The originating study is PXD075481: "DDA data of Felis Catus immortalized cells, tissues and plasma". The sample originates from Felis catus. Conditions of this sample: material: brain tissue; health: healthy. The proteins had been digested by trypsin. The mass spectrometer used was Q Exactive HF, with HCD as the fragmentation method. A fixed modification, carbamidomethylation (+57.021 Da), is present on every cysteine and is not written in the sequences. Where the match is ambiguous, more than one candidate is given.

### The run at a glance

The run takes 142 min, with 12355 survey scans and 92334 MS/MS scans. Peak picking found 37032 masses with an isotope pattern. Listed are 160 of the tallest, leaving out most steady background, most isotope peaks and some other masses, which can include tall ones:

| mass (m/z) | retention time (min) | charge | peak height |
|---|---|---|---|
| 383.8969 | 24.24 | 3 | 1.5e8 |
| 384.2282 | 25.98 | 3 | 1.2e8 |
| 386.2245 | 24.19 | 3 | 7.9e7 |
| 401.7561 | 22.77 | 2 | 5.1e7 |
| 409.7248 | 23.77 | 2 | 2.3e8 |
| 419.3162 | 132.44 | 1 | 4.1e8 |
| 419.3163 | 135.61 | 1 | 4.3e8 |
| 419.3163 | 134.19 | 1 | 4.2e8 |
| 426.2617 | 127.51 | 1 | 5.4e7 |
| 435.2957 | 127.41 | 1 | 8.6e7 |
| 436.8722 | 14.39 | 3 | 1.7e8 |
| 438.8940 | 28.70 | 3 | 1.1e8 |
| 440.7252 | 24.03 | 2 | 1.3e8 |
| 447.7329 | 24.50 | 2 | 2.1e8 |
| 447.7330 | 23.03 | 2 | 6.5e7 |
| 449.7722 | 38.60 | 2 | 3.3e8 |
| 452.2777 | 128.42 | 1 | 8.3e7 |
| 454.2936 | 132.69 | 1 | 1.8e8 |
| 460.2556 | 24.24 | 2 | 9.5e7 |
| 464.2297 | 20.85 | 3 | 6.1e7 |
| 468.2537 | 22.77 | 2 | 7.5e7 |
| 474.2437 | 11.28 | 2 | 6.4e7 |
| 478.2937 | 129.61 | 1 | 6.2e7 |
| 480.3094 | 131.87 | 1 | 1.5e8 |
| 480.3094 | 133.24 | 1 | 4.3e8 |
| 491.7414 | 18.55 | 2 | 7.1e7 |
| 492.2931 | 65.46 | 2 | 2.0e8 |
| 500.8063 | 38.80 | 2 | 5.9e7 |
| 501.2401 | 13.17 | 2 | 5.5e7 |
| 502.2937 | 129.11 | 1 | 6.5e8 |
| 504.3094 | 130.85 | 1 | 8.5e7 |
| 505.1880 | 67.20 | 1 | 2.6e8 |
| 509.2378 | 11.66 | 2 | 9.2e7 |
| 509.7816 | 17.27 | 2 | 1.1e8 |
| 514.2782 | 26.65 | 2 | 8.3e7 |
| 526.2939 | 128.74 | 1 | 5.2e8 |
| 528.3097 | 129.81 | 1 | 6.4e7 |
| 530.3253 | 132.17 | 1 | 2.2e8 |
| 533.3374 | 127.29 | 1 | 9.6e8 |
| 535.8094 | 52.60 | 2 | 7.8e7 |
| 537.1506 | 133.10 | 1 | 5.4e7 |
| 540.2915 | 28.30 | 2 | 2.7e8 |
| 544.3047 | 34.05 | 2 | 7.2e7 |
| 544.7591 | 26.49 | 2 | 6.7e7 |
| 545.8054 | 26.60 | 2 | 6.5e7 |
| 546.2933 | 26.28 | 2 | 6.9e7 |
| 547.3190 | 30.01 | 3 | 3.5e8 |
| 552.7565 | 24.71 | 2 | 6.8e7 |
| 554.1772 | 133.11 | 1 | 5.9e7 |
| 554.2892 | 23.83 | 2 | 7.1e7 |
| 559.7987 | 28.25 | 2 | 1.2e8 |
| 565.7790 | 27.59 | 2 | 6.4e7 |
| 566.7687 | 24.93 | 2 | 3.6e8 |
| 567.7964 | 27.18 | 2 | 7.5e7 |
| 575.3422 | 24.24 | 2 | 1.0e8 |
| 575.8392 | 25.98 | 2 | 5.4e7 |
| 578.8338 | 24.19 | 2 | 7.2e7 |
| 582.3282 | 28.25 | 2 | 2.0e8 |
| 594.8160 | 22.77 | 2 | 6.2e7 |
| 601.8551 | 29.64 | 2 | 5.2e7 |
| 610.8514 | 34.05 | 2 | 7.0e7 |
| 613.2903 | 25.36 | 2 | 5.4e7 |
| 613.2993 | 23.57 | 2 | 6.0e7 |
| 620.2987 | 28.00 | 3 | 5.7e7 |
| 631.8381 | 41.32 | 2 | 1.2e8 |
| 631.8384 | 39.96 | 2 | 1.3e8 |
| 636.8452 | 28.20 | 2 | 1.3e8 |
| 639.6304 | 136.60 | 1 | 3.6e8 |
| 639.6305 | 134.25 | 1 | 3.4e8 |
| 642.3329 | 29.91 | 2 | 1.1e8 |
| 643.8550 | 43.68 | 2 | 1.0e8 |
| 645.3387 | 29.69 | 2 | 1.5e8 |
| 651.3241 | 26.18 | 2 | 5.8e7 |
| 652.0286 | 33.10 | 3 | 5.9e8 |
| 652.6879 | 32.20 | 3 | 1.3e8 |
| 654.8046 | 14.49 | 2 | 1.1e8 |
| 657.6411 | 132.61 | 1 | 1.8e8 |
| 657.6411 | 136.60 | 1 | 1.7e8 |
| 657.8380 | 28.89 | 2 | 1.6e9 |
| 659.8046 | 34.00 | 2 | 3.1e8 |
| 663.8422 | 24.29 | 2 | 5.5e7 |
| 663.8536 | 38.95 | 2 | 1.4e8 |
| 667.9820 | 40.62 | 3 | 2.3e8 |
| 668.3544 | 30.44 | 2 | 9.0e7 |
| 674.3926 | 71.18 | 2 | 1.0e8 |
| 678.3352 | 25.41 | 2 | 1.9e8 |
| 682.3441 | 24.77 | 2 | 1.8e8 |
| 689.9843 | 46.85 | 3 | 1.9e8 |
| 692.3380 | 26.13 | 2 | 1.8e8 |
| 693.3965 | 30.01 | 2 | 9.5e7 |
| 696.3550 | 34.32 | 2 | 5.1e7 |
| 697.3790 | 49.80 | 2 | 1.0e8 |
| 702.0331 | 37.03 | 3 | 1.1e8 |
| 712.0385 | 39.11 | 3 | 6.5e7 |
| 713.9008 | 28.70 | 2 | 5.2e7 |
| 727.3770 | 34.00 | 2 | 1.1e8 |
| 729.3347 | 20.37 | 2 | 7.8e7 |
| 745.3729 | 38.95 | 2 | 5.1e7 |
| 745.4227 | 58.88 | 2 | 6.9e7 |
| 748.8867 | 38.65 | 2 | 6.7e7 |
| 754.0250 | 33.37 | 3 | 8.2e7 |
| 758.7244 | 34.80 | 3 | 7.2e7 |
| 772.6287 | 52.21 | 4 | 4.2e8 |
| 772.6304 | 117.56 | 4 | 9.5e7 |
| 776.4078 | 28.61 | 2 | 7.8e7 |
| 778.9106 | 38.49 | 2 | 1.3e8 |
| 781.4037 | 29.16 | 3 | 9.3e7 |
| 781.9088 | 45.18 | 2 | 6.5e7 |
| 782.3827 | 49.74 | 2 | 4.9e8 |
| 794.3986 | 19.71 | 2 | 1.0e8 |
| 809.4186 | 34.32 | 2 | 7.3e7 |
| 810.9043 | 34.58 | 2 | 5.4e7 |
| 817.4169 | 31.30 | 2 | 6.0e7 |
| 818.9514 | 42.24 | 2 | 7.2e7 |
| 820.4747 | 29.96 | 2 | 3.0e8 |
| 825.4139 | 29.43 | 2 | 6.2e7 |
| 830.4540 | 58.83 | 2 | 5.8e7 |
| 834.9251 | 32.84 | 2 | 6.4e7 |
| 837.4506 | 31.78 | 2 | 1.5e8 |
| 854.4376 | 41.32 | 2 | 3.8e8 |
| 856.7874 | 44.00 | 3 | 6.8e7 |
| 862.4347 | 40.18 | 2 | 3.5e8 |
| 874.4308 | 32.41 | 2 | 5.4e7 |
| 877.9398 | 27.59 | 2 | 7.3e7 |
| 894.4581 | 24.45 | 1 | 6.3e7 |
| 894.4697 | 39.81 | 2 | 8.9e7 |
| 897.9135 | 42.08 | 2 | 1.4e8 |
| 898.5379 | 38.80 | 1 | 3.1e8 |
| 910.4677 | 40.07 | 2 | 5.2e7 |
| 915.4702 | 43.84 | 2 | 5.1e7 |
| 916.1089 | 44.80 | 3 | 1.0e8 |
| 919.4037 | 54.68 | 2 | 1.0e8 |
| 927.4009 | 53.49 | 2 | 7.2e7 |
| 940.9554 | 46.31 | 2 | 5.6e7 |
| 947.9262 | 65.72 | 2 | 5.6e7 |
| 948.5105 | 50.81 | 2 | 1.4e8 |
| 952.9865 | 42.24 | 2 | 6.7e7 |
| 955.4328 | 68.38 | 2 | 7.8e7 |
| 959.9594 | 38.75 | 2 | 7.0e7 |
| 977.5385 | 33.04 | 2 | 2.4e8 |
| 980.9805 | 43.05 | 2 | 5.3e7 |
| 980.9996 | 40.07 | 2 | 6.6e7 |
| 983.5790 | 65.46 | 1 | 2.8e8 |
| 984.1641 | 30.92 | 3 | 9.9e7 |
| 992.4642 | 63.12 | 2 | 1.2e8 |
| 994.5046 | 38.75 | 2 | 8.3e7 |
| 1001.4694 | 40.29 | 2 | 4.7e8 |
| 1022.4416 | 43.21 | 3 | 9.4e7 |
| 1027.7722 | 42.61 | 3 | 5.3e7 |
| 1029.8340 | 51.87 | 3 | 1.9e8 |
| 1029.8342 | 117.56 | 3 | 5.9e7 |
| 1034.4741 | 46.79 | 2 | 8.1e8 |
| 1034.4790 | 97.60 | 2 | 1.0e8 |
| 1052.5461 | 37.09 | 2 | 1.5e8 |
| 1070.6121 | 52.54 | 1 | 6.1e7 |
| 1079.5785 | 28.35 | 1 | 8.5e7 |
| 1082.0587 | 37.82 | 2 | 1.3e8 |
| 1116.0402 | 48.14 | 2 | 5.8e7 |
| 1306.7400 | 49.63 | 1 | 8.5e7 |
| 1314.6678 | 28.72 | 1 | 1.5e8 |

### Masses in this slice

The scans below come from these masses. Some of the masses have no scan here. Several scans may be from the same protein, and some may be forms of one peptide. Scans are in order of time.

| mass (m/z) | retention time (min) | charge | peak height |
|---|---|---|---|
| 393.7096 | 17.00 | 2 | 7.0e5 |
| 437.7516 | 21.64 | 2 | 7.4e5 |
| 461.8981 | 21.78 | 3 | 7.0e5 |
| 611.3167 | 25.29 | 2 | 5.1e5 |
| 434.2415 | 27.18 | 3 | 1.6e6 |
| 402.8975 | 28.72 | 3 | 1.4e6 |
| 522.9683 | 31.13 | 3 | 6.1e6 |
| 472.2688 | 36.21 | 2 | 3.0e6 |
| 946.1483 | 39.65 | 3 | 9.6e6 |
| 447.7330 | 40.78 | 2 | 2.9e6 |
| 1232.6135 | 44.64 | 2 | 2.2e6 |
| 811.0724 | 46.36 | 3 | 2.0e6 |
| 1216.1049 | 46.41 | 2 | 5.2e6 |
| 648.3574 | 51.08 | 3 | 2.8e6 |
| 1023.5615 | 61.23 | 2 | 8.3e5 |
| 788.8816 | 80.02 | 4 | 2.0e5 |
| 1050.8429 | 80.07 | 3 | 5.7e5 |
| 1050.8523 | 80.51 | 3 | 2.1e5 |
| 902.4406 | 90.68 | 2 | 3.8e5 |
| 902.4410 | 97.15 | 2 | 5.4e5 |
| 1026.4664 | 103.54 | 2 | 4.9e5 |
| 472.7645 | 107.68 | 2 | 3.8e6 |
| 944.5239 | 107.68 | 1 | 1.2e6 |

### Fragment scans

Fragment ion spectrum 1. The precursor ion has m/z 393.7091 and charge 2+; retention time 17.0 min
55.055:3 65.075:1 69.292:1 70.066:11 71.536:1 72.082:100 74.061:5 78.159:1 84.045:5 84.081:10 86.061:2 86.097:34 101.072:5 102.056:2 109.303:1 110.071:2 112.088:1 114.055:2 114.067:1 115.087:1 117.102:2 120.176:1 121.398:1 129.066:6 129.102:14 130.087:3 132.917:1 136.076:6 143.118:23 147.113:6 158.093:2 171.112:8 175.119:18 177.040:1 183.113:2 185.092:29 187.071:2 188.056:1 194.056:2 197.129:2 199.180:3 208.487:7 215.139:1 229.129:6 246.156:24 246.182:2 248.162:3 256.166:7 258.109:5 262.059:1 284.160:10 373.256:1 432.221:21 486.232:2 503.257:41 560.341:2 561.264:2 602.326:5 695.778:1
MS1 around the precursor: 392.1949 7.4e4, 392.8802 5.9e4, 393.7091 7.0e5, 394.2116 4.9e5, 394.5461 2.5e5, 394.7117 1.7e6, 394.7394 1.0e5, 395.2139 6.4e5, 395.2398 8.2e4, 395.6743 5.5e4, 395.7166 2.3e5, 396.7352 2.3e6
Annotated peaks: 72.082 -> Imm-V, 503.257 -> y5, 185.092 -> b2, 246.156 -> y2, 143.118 -> AV-CO internal, 432.221 -> y4, 175.119 -> y1, 284.160 -> b3, 171.112 -> AV internal, 256.166 -> a3, 129.066 -> AG internal, 229.129 -> y2-NH3, 101.072 -> AG-CO internal, 84.045 -> Imm-E-H2O, 602.326 -> y6, 258.109 -> AGE internal, 114.055 -> b1, 158.093 -> y1-NH3, 102.056 -> Imm-E, 486.232 -> y5-NH3, 187.071 -> GE internal, 86.061 -> a1, 112.088 -> Imm-R-NH3
Call: [Acetyl]-AAVAGEAR
Assignment confidence: secure, 99%
Competing matches: none
Source protein: Dihydropteridine reductase (QDPR, A0ABI7Z0V0)

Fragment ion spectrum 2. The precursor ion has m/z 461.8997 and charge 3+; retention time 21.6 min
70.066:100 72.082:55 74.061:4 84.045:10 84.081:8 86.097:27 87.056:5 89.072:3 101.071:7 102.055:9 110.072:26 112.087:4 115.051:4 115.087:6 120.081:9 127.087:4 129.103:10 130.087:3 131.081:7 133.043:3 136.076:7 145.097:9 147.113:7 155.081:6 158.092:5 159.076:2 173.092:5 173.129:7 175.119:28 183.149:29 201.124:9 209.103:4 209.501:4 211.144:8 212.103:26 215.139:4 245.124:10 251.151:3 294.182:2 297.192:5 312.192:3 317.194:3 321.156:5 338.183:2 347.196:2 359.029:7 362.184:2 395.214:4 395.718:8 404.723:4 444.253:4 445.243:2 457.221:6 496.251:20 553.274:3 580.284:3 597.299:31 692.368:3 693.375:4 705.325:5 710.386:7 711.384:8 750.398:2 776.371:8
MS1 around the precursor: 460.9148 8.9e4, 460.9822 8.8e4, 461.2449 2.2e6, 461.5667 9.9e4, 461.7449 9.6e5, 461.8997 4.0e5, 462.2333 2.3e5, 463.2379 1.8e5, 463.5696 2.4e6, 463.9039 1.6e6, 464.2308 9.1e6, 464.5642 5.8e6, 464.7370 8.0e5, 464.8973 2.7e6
Annotated peaks: 72.082 -> Imm-V, 175.119 -> y1, 86.097 -> Imm-L/I, 110.072 -> Imm-H, 84.045 -> Imm-E-H2O, 102.055 -> Imm-E, 201.124 -> a2, 776.371 -> y7, 457.221 -> y8^2, 158.092 -> y1-NH3, 112.087 -> Imm-R-NH3, 317.194 -> y3, 133.043 -> Imm-C(cam)
Call: VEELHACVEAAR
Assignment confidence: favoured, 80%
Competing matches: none
Source protein: Nuclear mitotic apparatus protein 1 N-terminal hook domain-containing protein (NUMA1, A0ABI8A9V2), if the peptide is right

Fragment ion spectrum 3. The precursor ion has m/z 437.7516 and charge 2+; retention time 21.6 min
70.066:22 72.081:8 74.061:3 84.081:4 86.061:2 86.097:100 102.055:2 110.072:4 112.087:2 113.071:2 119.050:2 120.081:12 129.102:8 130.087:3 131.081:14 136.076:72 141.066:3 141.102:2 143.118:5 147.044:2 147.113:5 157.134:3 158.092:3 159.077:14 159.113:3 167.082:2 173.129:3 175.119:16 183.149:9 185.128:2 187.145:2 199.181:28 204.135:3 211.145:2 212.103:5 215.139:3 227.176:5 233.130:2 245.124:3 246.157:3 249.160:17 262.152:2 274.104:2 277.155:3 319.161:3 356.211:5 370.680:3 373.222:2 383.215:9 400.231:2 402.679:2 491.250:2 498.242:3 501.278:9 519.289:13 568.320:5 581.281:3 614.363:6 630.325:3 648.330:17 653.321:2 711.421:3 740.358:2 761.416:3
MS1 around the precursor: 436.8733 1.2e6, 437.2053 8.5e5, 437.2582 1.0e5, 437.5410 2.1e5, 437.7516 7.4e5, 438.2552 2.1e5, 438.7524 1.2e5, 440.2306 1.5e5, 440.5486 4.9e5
Annotated peaks: 86.097 -> Imm-L/I, 199.181 -> a2, 648.330 -> y6, 175.119 -> y1, 519.289 -> y5, 501.278 -> y5-H2O, 227.176 -> b2, 158.092 -> y1-NH3, 245.124 -> y2-NH3, 630.325 -> y6-H2O, 761.416 -> y7, 274.104 -> EGS internal, 262.152 -> y2, 112.087 -> Imm-R-NH3, 102.055 -> Imm-E
Call: LLEGSISR
Assignment confidence: secure, 99%
Competing matches: none
Source protein: Paralemmin-1 (PALM, A0ABI8A4I3)

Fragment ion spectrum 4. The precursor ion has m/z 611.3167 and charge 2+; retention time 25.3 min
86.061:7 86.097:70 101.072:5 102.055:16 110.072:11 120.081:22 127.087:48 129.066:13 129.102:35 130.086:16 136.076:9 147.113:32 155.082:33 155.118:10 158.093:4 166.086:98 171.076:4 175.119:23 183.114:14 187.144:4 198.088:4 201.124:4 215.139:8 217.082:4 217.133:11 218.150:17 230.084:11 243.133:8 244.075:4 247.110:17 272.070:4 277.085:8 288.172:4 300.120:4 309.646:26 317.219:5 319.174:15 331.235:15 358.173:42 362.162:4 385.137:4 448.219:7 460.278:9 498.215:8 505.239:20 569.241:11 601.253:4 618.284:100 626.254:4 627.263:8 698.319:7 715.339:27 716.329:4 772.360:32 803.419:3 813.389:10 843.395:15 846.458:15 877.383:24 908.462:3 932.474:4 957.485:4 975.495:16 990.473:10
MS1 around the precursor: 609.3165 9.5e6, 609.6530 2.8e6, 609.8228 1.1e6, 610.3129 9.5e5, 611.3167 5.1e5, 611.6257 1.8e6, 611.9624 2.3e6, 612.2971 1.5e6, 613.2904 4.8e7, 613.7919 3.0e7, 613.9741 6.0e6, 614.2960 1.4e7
Annotated peaks: 86.097 -> Imm-L/I, 129.102 -> y1-H2O, 147.113 -> y1, 218.150 -> y2, 247.110 -> b2, 130.086 -> y1-NH3, 975.495 -> y9, 102.055 -> Imm-E, 846.458 -> y8, 331.235 -> y3, 183.114 -> b2-CH4SO, 460.278 -> y4, 957.485 -> y9-H2O, 201.124 -> y2-NH3
Call: VM[Oxidation]EGSELELAK
Assignment confidence: secure, 99%
Competing matches: none
Source protein: Nuclear mitotic apparatus protein 1 N-terminal hook domain-containing protein (NUMA1, A0ABI8A9V2)

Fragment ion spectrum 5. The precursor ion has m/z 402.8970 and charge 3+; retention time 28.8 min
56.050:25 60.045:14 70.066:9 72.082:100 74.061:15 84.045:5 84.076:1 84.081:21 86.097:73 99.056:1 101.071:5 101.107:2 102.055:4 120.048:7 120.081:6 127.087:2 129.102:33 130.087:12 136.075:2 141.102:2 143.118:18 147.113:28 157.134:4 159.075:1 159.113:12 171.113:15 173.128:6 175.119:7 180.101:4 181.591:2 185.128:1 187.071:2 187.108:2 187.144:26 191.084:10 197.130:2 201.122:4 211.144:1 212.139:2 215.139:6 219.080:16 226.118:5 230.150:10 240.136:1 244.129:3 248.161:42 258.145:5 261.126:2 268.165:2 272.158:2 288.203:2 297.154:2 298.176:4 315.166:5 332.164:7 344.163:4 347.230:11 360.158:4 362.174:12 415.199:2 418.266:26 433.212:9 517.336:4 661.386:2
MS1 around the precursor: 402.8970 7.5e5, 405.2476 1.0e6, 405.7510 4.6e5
Annotated peaks: 72.082 -> Imm-V, 86.097 -> Imm-L/I, 248.161 -> y2, 129.102 -> y1-H2O, 147.113 -> y1, 187.144 -> a2, 418.266 -> y4, 84.081 -> Imm-K-NH3, 143.118 -> LG-CO internal, 219.080 -> M[Oxidation]A internal, 171.113 -> LG internal, 74.061 -> y1^2, 60.045 -> Imm-S, 130.087 -> y1-NH3, 362.174 -> b3, 159.113 -> SV-CO internal, 347.230 -> y3, 230.150 -> y2-H2O, 191.084 -> M[Oxidation]A-CO internal, 433.212 -> b4, 332.164 -> LM[Oxidation]A internal, 215.139 -> b2, 258.145 -> LGS internal, 315.166 -> GSVA internal, 226.118 -> GSV-H2O internal, 201.122 -> y4-NH3^2, 517.336 -> y5, 298.176 -> b3-CH4SO, 344.163 -> b3-H2O, 157.134 -> AL-CO internal, 244.129 -> GSV internal, 197.130 -> b2-H2O, 187.108 -> SV internal, 101.107 -> Imm-K, 261.126 -> LM[Oxidation] internal, 415.199 -> b4-H2O, 661.386 -> y7, 272.158 -> AVT internal, 240.136 -> LGS-H2O internal, 185.128 -> AL internal
Call: TLM[Oxidation]ALGSVAVTK
Assignment confidence: secure, 99%
Competing matches: none
Source protein: Transgelin (TAGLN3, A0ABI7XER0)

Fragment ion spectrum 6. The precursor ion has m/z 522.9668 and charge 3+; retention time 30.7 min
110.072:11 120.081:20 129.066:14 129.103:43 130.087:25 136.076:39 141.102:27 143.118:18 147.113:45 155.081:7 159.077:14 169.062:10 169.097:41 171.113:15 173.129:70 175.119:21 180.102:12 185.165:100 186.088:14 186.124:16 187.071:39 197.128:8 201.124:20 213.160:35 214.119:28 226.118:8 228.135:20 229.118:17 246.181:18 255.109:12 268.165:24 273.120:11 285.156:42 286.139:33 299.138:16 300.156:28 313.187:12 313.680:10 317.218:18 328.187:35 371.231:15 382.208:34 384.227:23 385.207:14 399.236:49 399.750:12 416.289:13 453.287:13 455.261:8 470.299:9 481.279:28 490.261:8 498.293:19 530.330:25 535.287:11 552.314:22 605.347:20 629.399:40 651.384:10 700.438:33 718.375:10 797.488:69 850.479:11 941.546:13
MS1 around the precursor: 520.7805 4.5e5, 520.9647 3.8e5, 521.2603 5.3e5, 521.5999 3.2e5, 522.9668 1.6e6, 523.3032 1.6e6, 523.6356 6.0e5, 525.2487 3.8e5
Annotated peaks: 185.165 -> a2, 797.488 -> y8, 147.113 -> y1, 129.103 -> y1-H2O, 285.156 -> VQG internal, 629.399 -> y6, 328.187 -> b3, 213.160 -> b2, 382.208 -> PAVN internal, 700.438 -> y7, 286.139 -> DAV internal, 300.156 -> LDA internal, 481.279 -> PAVNV internal, 530.330 -> y5, 130.087 -> y1-NH3, 268.165 -> PAV internal, 384.227 -> AVNV internal, 552.314 -> PAVNVA internal, 498.293 -> b5, 246.181 -> y2, 317.218 -> y3, 416.289 -> y4, 941.546 -> y10, 255.109 -> QGS-H2O internal, 313.187 -> VNV internal, 273.120 -> QGS internal, 470.299 -> a5
Call: VLDAVQGSPAVNVAVK
Assignment confidence: secure, 99%
Competing matches: none
Source protein: Transthyretin (TTR, M3WEV9)

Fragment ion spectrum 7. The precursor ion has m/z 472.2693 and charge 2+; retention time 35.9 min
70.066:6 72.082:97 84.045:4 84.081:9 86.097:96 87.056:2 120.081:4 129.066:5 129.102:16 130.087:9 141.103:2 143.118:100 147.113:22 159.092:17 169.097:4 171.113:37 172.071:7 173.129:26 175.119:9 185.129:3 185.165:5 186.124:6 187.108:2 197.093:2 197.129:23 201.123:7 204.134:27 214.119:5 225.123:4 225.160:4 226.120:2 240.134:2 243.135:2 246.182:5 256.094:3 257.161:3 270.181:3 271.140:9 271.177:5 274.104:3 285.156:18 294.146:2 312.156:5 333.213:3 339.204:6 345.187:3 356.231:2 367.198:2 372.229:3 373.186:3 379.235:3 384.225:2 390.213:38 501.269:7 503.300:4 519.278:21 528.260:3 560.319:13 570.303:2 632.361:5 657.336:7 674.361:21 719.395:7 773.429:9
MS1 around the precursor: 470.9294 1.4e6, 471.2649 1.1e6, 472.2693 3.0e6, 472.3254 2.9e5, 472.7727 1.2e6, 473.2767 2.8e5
Annotated peaks: 143.118 -> a2, 72.082 -> Imm-V, 86.097 -> Imm-L/I, 390.213 -> y3, 171.113 -> b2, 204.134 -> y2, 147.113 -> y1, 674.361 -> y6, 285.156 -> NGL internal, 159.092 -> Imm-W, 129.102 -> y1-H2O, 560.319 -> y5, 773.429 -> y7, 84.081 -> Imm-K-NH3, 271.140 -> VNG internal, 130.087 -> y1-NH3, 657.336 -> y6-NH3, 172.071 -> NG internal, 186.124 -> y2-H2O, 214.119 -> VN internal, 503.300 -> y4, 373.186 -> y3-NH3, 270.181 -> b3, 384.225 -> b4, 356.231 -> a4, 367.198 -> b4-NH3, 87.056 -> Imm-N, 187.108 -> y2-NH3
Call: GLVNGLWGK
Assignment confidence: secure, 99%
Competing matches: none
Source protein: Hemoglobin subunit beta-A/B (HBB, P07412) (or a close relative)

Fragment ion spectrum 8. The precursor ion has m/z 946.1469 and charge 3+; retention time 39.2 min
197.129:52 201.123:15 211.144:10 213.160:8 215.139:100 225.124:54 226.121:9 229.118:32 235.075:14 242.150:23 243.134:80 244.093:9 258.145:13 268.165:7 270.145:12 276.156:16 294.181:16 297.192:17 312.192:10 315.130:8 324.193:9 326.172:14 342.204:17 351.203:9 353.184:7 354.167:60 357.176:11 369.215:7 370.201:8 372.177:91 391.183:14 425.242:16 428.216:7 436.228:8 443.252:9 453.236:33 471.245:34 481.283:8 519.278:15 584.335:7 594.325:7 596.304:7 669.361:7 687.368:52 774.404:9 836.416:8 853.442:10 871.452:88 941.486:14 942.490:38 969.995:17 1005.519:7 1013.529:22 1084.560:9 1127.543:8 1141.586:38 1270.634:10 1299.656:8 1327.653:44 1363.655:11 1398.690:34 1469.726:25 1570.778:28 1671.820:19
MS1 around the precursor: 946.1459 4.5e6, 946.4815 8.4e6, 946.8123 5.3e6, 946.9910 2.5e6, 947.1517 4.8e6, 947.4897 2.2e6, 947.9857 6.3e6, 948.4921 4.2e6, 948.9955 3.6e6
Annotated peaks: 215.139 -> a2, 372.177 -> b3, 871.452 -> y8, 243.134 -> b2, 354.167 -> b3-H2O, 225.124 -> b2-H2O, 687.368 -> y6, 1327.653 -> y14, 1141.586 -> y12, 942.490 -> y9, 471.245 -> b4, 1398.690 -> y15, 453.236 -> b4-H2O, 229.118 -> EV internal, 1570.778 -> y17, 1469.726 -> y16, 1013.529 -> y10, 1671.820 -> y18, 969.995 -> y21^2, 342.204 -> IEV internal, 297.192 -> PAK internal, 276.156 -> y2, 294.181 -> PLT-H2O internal, 201.123 -> EV-CO internal, 519.278 -> y4, 391.183 -> y3, 941.486 -> y20^2, 258.145 -> y2-H2O, 357.176 -> LEN internal, 1270.634 -> y13, 312.192 -> PLT internal, 853.442 -> y8-H2O, 211.144 -> PL internal, 324.193 -> IEV-H2O internal, 1084.560 -> y11, 774.404 -> y7, 226.121 -> AGP internal, 244.093 -> EN internal, 443.252 -> a4, 436.228 -> y8^2, 836.416 -> y18^2, 213.160 -> VL internal, 315.130 -> ENA internal, 1005.519 -> y22^2, 369.215 -> GPLT internal, 584.335 -> b5, 353.184 -> APSP internal, 268.165 -> GPL internal, 428.216 -> LENA internal, 596.304 -> PSPAKD internal, 669.361 -> y6-H2O
Call: EIEVLENAGPLTTAAGEGAAAPSPAKDEK
Assignment confidence: secure, 99%
Competing matches: none
Source protein: Paralemmin-1 (PALM, A0ABI8A4I3)

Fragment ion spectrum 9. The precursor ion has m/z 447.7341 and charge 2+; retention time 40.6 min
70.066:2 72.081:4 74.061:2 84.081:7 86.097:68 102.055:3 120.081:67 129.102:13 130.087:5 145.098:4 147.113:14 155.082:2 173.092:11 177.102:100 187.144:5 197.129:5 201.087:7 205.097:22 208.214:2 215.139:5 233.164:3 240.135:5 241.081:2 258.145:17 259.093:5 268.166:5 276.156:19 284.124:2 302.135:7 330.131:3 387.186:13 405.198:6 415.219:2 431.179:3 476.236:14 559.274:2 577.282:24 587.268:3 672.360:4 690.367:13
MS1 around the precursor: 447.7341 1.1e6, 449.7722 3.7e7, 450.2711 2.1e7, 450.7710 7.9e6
Annotated peaks: 177.102 -> a2, 86.097 -> Imm-L/I, 120.081 -> Imm-F, 577.282 -> y5, 205.097 -> b2, 276.156 -> y2, 258.145 -> y2-H2O, 147.113 -> y1, 476.236 -> y4, 690.367 -> y6, 129.102 -> y1-H2O, 387.186 -> y3-H2O, 173.092 -> TA internal, 302.135 -> TAE internal, 201.087 -> AE internal, 84.081 -> Imm-K-NH3, 405.198 -> y3, 187.144 -> LT-CO internal, 197.129 -> LT-H2O internal, 259.093 -> EE internal, 215.139 -> LT internal, 130.087 -> y1-NH3, 672.360 -> y6-H2O, 145.098 -> TA-CO internal, 102.055 -> Imm-E, 431.179 -> TAEE internal, 330.131 -> AEE internal, 74.061 -> Imm-T, 415.219 -> LTAE internal, 155.082 -> TA-H2O internal, 241.081 -> EE-H2O internal, 284.124 -> TAE-H2O internal, 559.274 -> y5-H2O
Call: GFLTAEEK
Assignment confidence: secure, 99%
Competing matches: none
Source protein: Hemoglobin subunit beta-A/B (HBB, P07412) (or a close relative)

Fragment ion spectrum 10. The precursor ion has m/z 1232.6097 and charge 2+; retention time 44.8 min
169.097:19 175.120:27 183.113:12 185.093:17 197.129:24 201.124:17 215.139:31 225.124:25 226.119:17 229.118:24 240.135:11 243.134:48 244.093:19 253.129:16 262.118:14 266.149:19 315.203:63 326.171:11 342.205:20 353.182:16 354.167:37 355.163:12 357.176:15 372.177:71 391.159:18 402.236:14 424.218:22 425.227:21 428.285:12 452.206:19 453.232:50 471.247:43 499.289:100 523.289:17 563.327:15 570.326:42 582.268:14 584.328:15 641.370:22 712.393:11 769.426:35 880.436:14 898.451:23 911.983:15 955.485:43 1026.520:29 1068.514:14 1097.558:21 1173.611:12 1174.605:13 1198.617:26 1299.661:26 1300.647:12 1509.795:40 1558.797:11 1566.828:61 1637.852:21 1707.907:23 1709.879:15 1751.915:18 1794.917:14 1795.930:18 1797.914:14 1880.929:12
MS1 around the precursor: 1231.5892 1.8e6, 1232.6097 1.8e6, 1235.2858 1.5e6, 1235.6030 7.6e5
Against scan 8, this peptide measures about 372.21 Da lighter. The peaks in common include scan 8's b2, b3, b4 and b5.
Annotated peaks: 499.289 -> y5, 372.177 -> b3, 315.203 -> y3, 1566.828 -> b16, 453.232 -> b4-H2O, 243.134 -> b2, 955.485 -> b9, 471.247 -> b4, 570.326 -> y6, 1509.795 -> b15, 354.167 -> b3-H2O, 769.426 -> y9, 215.139 -> a2, 1026.520 -> y12, 1299.661 -> y15, 1198.617 -> y14, 225.124 -> b2-H2O, 229.118 -> EV internal, 898.451 -> b8, 641.370 -> y7, 1637.852 -> y19, 1097.558 -> y13, 342.205 -> IEV internal, 169.097 -> AP internal, 244.093 -> EN internal, 1751.915 -> y20, 185.093 -> PS internal, 201.124 -> y2-NH3, 226.119 -> AGP internal, 353.182 -> APSP internal, 357.176 -> LEN internal, 584.328 -> b5, 880.436 -> b8-H2O, 402.236 -> y4, 1880.929 -> y21, 712.393 -> y8, 240.135 -> AAP internal
Call: EIEVLENAGPLTTAAGEGAAAPSPAK
Assignment confidence: probable, 90%
Competing matches: none
Source protein: Paralemmin-1 (PALM, A0ABI8A4I3)

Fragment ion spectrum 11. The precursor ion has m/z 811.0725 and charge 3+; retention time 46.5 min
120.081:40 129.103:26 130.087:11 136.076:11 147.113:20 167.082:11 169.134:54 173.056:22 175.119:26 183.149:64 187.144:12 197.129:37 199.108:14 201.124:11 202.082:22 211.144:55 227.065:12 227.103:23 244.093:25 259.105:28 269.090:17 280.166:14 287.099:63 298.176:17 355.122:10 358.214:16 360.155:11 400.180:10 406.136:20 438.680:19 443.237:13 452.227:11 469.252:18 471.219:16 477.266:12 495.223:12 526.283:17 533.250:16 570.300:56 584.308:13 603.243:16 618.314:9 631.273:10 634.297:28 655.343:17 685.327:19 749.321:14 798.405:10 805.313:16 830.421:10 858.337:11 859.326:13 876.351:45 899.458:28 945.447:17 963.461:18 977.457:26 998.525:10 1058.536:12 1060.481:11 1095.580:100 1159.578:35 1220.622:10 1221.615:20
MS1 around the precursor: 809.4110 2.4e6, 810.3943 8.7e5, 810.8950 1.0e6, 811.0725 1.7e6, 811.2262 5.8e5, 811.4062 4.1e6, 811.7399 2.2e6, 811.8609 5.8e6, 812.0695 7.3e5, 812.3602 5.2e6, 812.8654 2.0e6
Annotated peaks: 1095.580 -> y10-CH4SO, 570.300 -> y5-CH4SO, 876.351 -> b10, 1159.578 -> y10, 634.297 -> y5, 899.458 -> y8-CH4SO, 259.105 -> b3, 175.119 -> y1, 202.082 -> b2, 406.136 -> b4, 685.327 -> y6-CH4SO, 963.461 -> y8, 469.252 -> y4-CH4SO, 298.176 -> PVT internal, 945.447 -> y8-H2O, 471.219 -> PSGSAA internal, 805.313 -> b9, 533.250 -> y4, 749.321 -> y6, 280.166 -> PVT-H2O internal, 859.326 -> b10-NH3, 858.337 -> b10-H2O, 1060.481 -> b12, 998.525 -> y9-CH4SO, 400.180 -> PSGSA internal, 798.405 -> y7-CH4SO
Call: NSGM[Oxidation]PSGSAAIAVLPVTLDTPM[Oxidation]NR
Assignment confidence: secure, 99%
Competing matches: none
Source protein: Dihydropteridine reductase (QDPR, A0ABI7Z0V0)

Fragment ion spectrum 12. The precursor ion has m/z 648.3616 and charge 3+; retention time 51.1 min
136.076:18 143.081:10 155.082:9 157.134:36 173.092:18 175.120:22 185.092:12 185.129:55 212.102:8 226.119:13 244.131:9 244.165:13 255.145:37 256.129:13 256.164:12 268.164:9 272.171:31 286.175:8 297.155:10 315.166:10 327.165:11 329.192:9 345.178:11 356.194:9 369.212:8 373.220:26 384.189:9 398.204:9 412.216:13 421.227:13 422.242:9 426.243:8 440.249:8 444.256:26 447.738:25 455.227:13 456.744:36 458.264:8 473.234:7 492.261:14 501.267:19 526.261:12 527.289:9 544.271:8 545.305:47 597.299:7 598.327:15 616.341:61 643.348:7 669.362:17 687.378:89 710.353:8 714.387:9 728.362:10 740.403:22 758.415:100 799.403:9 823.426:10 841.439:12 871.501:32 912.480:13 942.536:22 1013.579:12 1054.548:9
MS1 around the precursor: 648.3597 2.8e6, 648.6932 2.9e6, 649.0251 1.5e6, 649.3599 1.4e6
Annotated peaks: 758.415 -> b9, 687.378 -> b8, 616.341 -> b7, 185.129 -> b2, 545.305 -> y5, 255.145 -> y2-NH3, 157.134 -> a2, 871.501 -> y9, 272.171 -> y2, 373.220 -> y3, 444.256 -> y4, 740.403 -> b9-H2O, 942.536 -> y10, 175.120 -> y1, 173.092 -> AT internal, 669.362 -> b8-H2O, 598.327 -> b7-H2O, 226.119 -> TAA-H2O internal, 912.480 -> b11-H2O, 841.439 -> b10-H2O, 1013.579 -> y11, 256.164 -> AAI internal, 345.178 -> ATTA internal, 315.166 -> AATA internal, 143.081 -> AA internal, 1054.548 -> b13-H2O, 244.131 -> TAA internal, 155.082 -> AT-H2O internal, 268.164 -> b3-H2O, 356.194 -> y3-NH3, 527.289 -> y5-H2O, 286.175 -> b3, 369.212 -> b4-H2O, 440.249 -> b5-H2O, 426.243 -> y4-H2O, 458.264 -> b5
Call: IATTAASAATAAAIAAATATPR
Assignment confidence: secure, 99%
Competing matches: none
Source protein: Nuclear mitotic apparatus protein 1 N-terminal hook domain-containing protein (NUMA1, A0ABI8A9V2)

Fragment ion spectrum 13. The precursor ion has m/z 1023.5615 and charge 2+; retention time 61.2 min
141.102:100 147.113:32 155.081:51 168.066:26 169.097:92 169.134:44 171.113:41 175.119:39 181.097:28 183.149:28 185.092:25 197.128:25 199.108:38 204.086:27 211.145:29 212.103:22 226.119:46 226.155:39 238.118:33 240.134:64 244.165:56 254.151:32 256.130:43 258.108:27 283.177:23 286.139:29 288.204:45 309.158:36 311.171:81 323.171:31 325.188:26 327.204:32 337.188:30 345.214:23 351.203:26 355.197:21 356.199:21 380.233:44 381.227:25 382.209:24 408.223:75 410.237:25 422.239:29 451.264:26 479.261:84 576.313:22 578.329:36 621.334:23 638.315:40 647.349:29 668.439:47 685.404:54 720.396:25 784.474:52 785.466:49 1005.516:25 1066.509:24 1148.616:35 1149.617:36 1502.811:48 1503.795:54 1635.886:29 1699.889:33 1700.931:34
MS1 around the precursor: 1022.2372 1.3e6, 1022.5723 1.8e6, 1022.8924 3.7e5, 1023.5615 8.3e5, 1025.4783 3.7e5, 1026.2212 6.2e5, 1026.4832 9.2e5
Annotated peaks: 141.102 -> a2, 169.097 -> b2, 244.165 -> y2, 668.439 -> y6, 638.315 -> b7, 226.155 -> y2-H2O, 254.151 -> PGV internal, 327.204 -> y3-H2O, 147.113 -> y1, 323.171 -> b4, 422.239 -> b5, 351.203 -> PPGV internal, 410.237 -> ALQP internal, 1066.509 -> b11, 345.214 -> y3
Call: APPGVSEAEEVALQPLLTPK
Assignment confidence: probable, 90%
Competing matches: none
Source protein: Palmitoyltransferase (ZDHHC5, A0ABI7ZUY7)

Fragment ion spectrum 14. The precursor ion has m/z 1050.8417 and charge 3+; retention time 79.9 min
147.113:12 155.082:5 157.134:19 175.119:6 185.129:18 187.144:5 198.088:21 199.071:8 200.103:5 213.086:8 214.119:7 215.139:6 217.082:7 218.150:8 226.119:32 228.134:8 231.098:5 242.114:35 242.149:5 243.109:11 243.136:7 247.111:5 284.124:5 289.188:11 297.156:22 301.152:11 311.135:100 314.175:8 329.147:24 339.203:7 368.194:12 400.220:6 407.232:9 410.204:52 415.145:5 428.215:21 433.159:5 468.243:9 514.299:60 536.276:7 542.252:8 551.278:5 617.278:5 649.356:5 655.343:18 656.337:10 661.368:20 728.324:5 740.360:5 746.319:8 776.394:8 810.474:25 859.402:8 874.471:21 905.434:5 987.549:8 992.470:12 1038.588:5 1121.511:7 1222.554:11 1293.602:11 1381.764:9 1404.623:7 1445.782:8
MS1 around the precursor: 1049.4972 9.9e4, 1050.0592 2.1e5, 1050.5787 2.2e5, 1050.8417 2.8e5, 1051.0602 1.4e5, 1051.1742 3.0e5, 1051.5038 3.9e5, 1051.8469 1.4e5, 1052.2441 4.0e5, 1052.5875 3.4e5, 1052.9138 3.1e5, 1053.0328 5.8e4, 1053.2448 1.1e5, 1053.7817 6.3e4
Annotated peaks: 514.299 -> y5, 297.156 -> PQA internal, 661.368 -> y6, 157.134 -> a2, 185.129 -> b2, 368.194 -> PQAA internal, 147.113 -> y1, 992.470 -> y9, 289.188 -> y3, 1222.554 -> y11, 1293.602 -> y12, 301.152 -> QAT internal, 218.150 -> y2, 776.394 -> y7, 746.319 -> b7, 859.402 -> b8, 314.175 -> b3, 1121.511 -> y10, 1404.623 -> y13-NH3, 400.220 -> y4-NH3, 433.159 -> ESSE internal, 617.278 -> b6, 905.434 -> y8
Call: ALESSEELLETANQTLQATESEDFPQAAK
Assignment confidence: secure, 99%
Competing matches: none
Source protein: Fibronectin type III and SPRY domain-containing protein 1 (FSD1, A0ABI8AQU7)

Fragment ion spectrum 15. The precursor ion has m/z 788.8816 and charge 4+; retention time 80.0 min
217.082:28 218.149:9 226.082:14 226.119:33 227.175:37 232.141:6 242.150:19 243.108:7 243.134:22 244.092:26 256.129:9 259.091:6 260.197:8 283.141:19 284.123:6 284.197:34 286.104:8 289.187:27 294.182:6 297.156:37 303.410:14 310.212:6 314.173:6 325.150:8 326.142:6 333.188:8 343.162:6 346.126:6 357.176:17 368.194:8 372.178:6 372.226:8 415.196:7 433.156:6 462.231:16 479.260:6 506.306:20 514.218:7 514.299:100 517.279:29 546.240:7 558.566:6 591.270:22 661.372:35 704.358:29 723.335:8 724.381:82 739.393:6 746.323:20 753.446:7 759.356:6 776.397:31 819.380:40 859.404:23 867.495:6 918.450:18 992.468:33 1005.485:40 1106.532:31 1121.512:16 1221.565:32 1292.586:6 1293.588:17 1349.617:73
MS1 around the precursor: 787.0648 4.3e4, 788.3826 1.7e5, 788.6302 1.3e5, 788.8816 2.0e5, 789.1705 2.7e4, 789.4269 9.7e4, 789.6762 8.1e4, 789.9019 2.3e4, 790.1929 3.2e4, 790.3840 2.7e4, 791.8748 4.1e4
Annotated peaks: 514.299 -> y5, 297.156 -> PQA internal, 661.372 -> y6, 992.468 -> y9, 776.397 -> y7, 289.187 -> y3, 859.404 -> b8, 746.323 -> b7, 1293.588 -> y12, 1121.512 -> y10, 218.149 -> y2, 368.194 -> PQAA internal, 415.196 -> TANQ internal, 372.178 -> EEL internal, 346.126 -> SEE internal, 314.173 -> b3, 433.156 -> ESSE internal, 759.356 -> y7-NH3
Call: ALESSEELLETANQTLQATESEDFPQAAK at M+2
Assignment confidence: uncertain, 60%
Competing matches: ALESSEELLETAN[Deamidated]QTLQATESEDFPQAAK at M+1 (outside chance, 15%)
The extra dalton could be deamidation or an isotope peak.
Source protein: Fibronectin type III and SPRY domain-containing protein 1 (FSD1, A0ABI8AQU7), if the peptide is right

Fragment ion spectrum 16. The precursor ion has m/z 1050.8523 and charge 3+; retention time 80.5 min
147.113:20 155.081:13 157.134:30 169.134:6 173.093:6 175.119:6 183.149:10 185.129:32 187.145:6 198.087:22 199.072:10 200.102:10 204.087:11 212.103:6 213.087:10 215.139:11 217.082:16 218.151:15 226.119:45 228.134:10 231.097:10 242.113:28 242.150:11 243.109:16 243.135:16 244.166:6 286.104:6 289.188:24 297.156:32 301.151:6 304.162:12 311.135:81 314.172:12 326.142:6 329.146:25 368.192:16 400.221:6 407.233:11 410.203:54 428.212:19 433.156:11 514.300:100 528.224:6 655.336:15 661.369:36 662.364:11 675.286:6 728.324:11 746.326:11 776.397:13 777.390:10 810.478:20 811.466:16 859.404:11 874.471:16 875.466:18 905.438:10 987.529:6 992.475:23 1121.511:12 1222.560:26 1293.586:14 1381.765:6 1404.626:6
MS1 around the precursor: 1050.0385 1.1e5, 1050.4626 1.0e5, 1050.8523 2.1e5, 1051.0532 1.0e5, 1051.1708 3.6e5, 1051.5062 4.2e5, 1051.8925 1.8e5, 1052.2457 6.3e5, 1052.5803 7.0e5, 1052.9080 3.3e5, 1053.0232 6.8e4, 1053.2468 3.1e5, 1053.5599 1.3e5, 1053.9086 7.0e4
Same precursor as scan 14. Shared peaks include that scan's y5, y6, y7, y8, y9, y10, y11 and y12.
Annotated peaks: 514.300 -> y5, 661.369 -> y6, 185.129 -> b2, 297.156 -> PQA internal, 157.134 -> a2, 1222.560 -> y11, 289.188 -> y3, 992.475 -> y9, 147.113 -> y1, 368.192 -> PQAA internal, 218.151 -> y2, 1293.586 -> y12, 776.397 -> y7, 314.172 -> b3, 1121.511 -> y10, 746.326 -> b7, 433.156 -> ESSE internal, 859.404 -> b8, 905.438 -> y8, 1404.626 -> y13-NH3, 301.151 -> QAT internal, 400.221 -> y4-NH3
Call: ALESSEELLETANQTLQATESEDFPQAAK
Assignment confidence: secure, 99%
Competing matches: none
Source protein: Fibronectin type III and SPRY domain-containing protein 1 (FSD1, A0ABI8AQU7)

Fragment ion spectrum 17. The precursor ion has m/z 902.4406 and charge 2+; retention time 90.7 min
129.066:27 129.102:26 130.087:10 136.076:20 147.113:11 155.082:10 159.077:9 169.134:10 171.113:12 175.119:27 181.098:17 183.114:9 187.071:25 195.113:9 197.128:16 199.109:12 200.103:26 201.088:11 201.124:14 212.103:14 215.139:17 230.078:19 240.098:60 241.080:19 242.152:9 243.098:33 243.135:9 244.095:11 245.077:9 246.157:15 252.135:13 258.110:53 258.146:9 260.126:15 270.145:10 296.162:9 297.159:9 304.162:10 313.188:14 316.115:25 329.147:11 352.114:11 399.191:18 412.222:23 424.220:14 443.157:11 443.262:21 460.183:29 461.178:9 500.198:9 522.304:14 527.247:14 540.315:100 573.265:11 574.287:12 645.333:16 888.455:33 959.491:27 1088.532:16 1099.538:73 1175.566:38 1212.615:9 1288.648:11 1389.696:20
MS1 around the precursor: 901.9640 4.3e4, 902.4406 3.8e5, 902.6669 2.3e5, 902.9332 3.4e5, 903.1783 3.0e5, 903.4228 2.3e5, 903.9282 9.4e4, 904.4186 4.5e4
Annotated peaks: 240.098 -> EAG-H2O internal, 258.110 -> EAG internal, 1175.566 -> y13, 888.455 -> y10, 959.491 -> y11, 175.119 -> y1, 200.103 -> AGA internal, 187.071 -> b2, 316.115 -> b3, 1389.696 -> y15, 1088.532 -> y12, 645.333 -> y7, 246.157 -> y2, 1288.648 -> y14, 329.147 -> GAAE internal, 258.146 -> SVA internal, 159.077 -> a2
Call: ADEVTLSEAGSVAGAAEAR
Assignment confidence: secure, 99%
Competing matches: none
Source protein: Paralemmin-1 (PALM, A0ABI8A4I3)

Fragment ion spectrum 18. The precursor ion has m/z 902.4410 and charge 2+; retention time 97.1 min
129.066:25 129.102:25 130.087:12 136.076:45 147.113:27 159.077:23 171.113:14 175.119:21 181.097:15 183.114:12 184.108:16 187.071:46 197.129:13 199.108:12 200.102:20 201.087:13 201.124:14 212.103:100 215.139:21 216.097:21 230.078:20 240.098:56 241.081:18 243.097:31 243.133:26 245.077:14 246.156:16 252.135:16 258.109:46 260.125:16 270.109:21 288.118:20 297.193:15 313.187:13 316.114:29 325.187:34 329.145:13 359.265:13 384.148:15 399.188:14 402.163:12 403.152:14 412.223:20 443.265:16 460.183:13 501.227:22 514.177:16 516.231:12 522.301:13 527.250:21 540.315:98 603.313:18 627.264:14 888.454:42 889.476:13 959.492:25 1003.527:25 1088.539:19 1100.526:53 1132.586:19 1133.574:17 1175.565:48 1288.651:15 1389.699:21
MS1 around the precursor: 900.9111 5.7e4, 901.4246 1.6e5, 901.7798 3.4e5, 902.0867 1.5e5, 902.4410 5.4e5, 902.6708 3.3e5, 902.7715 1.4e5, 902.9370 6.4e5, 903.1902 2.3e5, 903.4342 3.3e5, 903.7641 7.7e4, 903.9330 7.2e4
The same precursor as scan 17, but 6 min later. Shared peaks include that scan's y1, y2, y10, y11, y12, y13, y14 and y15.
Annotated peaks: 240.098 -> EAG-H2O internal, 1175.565 -> y13, 258.109 -> EAG internal, 187.071 -> b2, 888.454 -> y10, 316.114 -> b3, 959.492 -> y11, 159.077 -> a2, 175.119 -> y1, 216.097 -> AGS internal, 1389.699 -> y15, 288.118 -> a3, 200.102 -> AGA internal, 1088.539 -> y12, 246.156 -> y2, 1288.651 -> y14, 329.145 -> GAAE internal, 516.231 -> b5
Call: ADEVTLSEAGSVAGAAEAR
Assignment confidence: secure, 99%
Competing matches: none
Source protein: Paralemmin-1 (PALM, A0ABI8A4I3)

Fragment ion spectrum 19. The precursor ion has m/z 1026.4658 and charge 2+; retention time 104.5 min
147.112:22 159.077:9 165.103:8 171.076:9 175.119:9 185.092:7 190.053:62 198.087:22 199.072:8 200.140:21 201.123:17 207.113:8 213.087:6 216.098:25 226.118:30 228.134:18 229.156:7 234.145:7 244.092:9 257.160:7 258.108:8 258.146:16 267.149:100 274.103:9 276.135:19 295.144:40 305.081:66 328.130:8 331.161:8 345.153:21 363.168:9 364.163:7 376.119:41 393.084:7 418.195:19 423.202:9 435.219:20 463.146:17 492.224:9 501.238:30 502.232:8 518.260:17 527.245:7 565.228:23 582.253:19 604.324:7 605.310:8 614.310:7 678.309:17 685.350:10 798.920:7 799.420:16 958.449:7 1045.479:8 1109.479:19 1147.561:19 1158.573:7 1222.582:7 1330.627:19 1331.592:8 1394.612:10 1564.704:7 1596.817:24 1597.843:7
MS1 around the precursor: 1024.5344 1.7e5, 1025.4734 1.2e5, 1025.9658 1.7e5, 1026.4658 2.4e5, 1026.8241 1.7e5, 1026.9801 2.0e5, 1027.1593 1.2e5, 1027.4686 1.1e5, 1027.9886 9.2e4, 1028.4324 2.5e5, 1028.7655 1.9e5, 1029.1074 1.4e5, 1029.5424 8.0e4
Annotated peaks: 267.149 -> a2, 295.144 -> b2, 147.112 -> y1, 345.153 -> FQS-H2O internal, 435.219 -> y4, 418.195 -> y4-NH3, 492.224 -> b4-H2O, 363.168 -> FQS internal, 423.202 -> b3, 274.103 -> SAD internal, 331.161 -> y3-NH3, 258.108 -> ADA internal, 234.145 -> y2
Call: FFQSFGDLSSADAIMSNSK
Assignment confidence: probable, 90%
Competing matches: none
Source protein: a variant or close relative of Hemoglobin subunit beta-A/B (HBB, P07412)

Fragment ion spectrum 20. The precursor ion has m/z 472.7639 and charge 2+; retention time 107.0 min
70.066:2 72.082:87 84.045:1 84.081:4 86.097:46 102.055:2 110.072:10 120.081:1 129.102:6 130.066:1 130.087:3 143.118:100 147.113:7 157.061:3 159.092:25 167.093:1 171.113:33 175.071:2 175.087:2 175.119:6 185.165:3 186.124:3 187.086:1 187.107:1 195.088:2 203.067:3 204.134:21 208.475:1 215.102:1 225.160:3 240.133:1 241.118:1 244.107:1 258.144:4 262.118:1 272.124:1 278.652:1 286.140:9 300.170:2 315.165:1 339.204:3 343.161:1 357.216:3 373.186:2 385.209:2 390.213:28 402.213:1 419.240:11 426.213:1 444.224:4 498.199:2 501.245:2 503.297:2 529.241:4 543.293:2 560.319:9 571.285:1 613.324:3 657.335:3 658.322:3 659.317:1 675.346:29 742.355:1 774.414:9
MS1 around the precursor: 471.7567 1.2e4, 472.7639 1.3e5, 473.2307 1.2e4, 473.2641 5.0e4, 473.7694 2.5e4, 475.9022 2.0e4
Against scan 7, the neutral mass is about 0.99 Da heavier. The peaks in common include scan 7's b2, y1, y2, y3, y4 and y5. Shifted by that mass: scan 7's b4 to 385.209, y6 to 675.346, y7 to 774.414.
Annotated peaks: 143.118 -> a2, 72.082 -> Imm-V, 86.097 -> Imm-L/I, 171.113 -> b2, 675.346 -> y6, 390.213 -> y3, 159.092 -> Imm-W, 204.134 -> y2, 286.140 -> N[Deamidated]GL internal, 560.319 -> y5, 774.414 -> y7, 147.113 -> y1, 129.102 -> y1-H2O, 84.081 -> Imm-K-NH3, 130.087 -> y1-NH3, 186.124 -> y2-H2O, 658.322 -> y6-NH3, 357.216 -> a4, 373.186 -> y3-NH3, 543.293 -> y5-NH3, 503.297 -> y4, 300.170 -> LW internal, 385.209 -> b4, 187.107 -> y2-NH3, 272.124 -> VN[Deamidated]G internal, 215.102 -> VN[Deamidated] internal, 244.107 -> WG internal
Call: GLVN[Deamidated]GLWGK
Assignment confidence: secure, 99%
Competing matches: none
Source protein: Hemoglobin subunit beta-A/B (HBB, P07412) (or a close relative)

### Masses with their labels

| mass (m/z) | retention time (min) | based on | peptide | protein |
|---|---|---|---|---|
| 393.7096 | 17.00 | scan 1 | [Acetyl]-AAVAGEAR | QDPR |
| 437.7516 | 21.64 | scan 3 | LLEGSISR | PALM |
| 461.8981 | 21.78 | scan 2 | VEELHACVEAAR (uncertain) | NUMA1, if the peptide is right |
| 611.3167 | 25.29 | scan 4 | VM[Oxidation]EGSELELAK | NUMA1 |
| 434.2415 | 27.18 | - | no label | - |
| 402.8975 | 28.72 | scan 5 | TLM[Oxidation]ALGSVAVTK | TAGLN3 |
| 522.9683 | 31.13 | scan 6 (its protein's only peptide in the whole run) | VLDAVQGSPAVNVAVK | TTR (rests on one peptide) |
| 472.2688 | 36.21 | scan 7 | GLVNGLWGK | HBB (or a close relative) |
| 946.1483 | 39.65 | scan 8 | EIEVLENAGPLTTAAGEGAAAPSPAKDEK | PALM |
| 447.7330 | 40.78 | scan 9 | GFLTAEEK | HBB (or a close relative) |
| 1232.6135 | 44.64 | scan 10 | EIEVLENAGPLTTAAGEGAAAPSPAK | PALM |
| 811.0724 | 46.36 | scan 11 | NSGM[Oxidation]PSGSAAIAVLPVTLDTPM[Oxidation]NR | QDPR |
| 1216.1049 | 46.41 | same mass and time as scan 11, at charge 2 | NSGM[Oxidation]PSGSAAIAVLPVTLDTPM[Oxidation]NR | QDPR |
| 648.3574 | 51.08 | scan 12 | IATTAASAATAAAIAAATATPR | NUMA1 |
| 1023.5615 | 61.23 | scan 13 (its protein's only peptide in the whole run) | APPGVSEAEEVALQPLLTPK | ZDHHC5 (rests on one peptide) |
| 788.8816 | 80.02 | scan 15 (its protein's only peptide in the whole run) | ALESSEELLETANQTLQATESEDFPQAAK at M+2 (uncertain) | FSD1, if the peptide is right (rests on one peptide) |
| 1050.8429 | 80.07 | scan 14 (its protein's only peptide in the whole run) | ALESSEELLETANQTLQATESEDFPQAAK | FSD1 (rests on one peptide) |
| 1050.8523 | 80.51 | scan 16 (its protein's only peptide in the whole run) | ALESSEELLETANQTLQATESEDFPQAAK | FSD1 (rests on one peptide) |
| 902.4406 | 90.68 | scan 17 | ADEVTLSEAGSVAGAAEAR | PALM |
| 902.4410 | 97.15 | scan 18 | ADEVTLSEAGSVAGAAEAR | PALM |
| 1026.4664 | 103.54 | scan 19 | FFQSFGDLSSADAIMSNSK | a variant or close relative of HBB |
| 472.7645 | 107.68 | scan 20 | GLVN[Deamidated]GLWGK | HBB (or a close relative) |
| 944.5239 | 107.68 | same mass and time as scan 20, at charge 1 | GLVN[Deamidated]GLWGK | HBB (or a close relative) |

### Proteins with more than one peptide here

- Scans 1 and 11: 2 peptides of Dihydropteridine reductase (QDPR, A0ABI7Z0V0). These scans cover residues 2-9 and 166-189 of its 242 residues.
- Scans 3, 8, 10, 17 and 18: 4 peptides of Paralemmin-1 (PALM, A0ABI8A4I3). These scans cover residues 82-89, 93-121 and 250-268 of its 398 residues.
- Scans 4 and 12: 2 peptides of Nuclear mitotic apparatus protein 1 N-terminal hook domain-containing protein (NUMA1, A0ABI8A9V2). These scans cover residues 87-97 and 2096-2117 of its 2124 residues. Scan 2 may belong here too.
- Scans 7, 9, 19 and 20: 3 peptides of Hemoglobin subunit beta-A/B (HBB, P07412) or of its close relatives.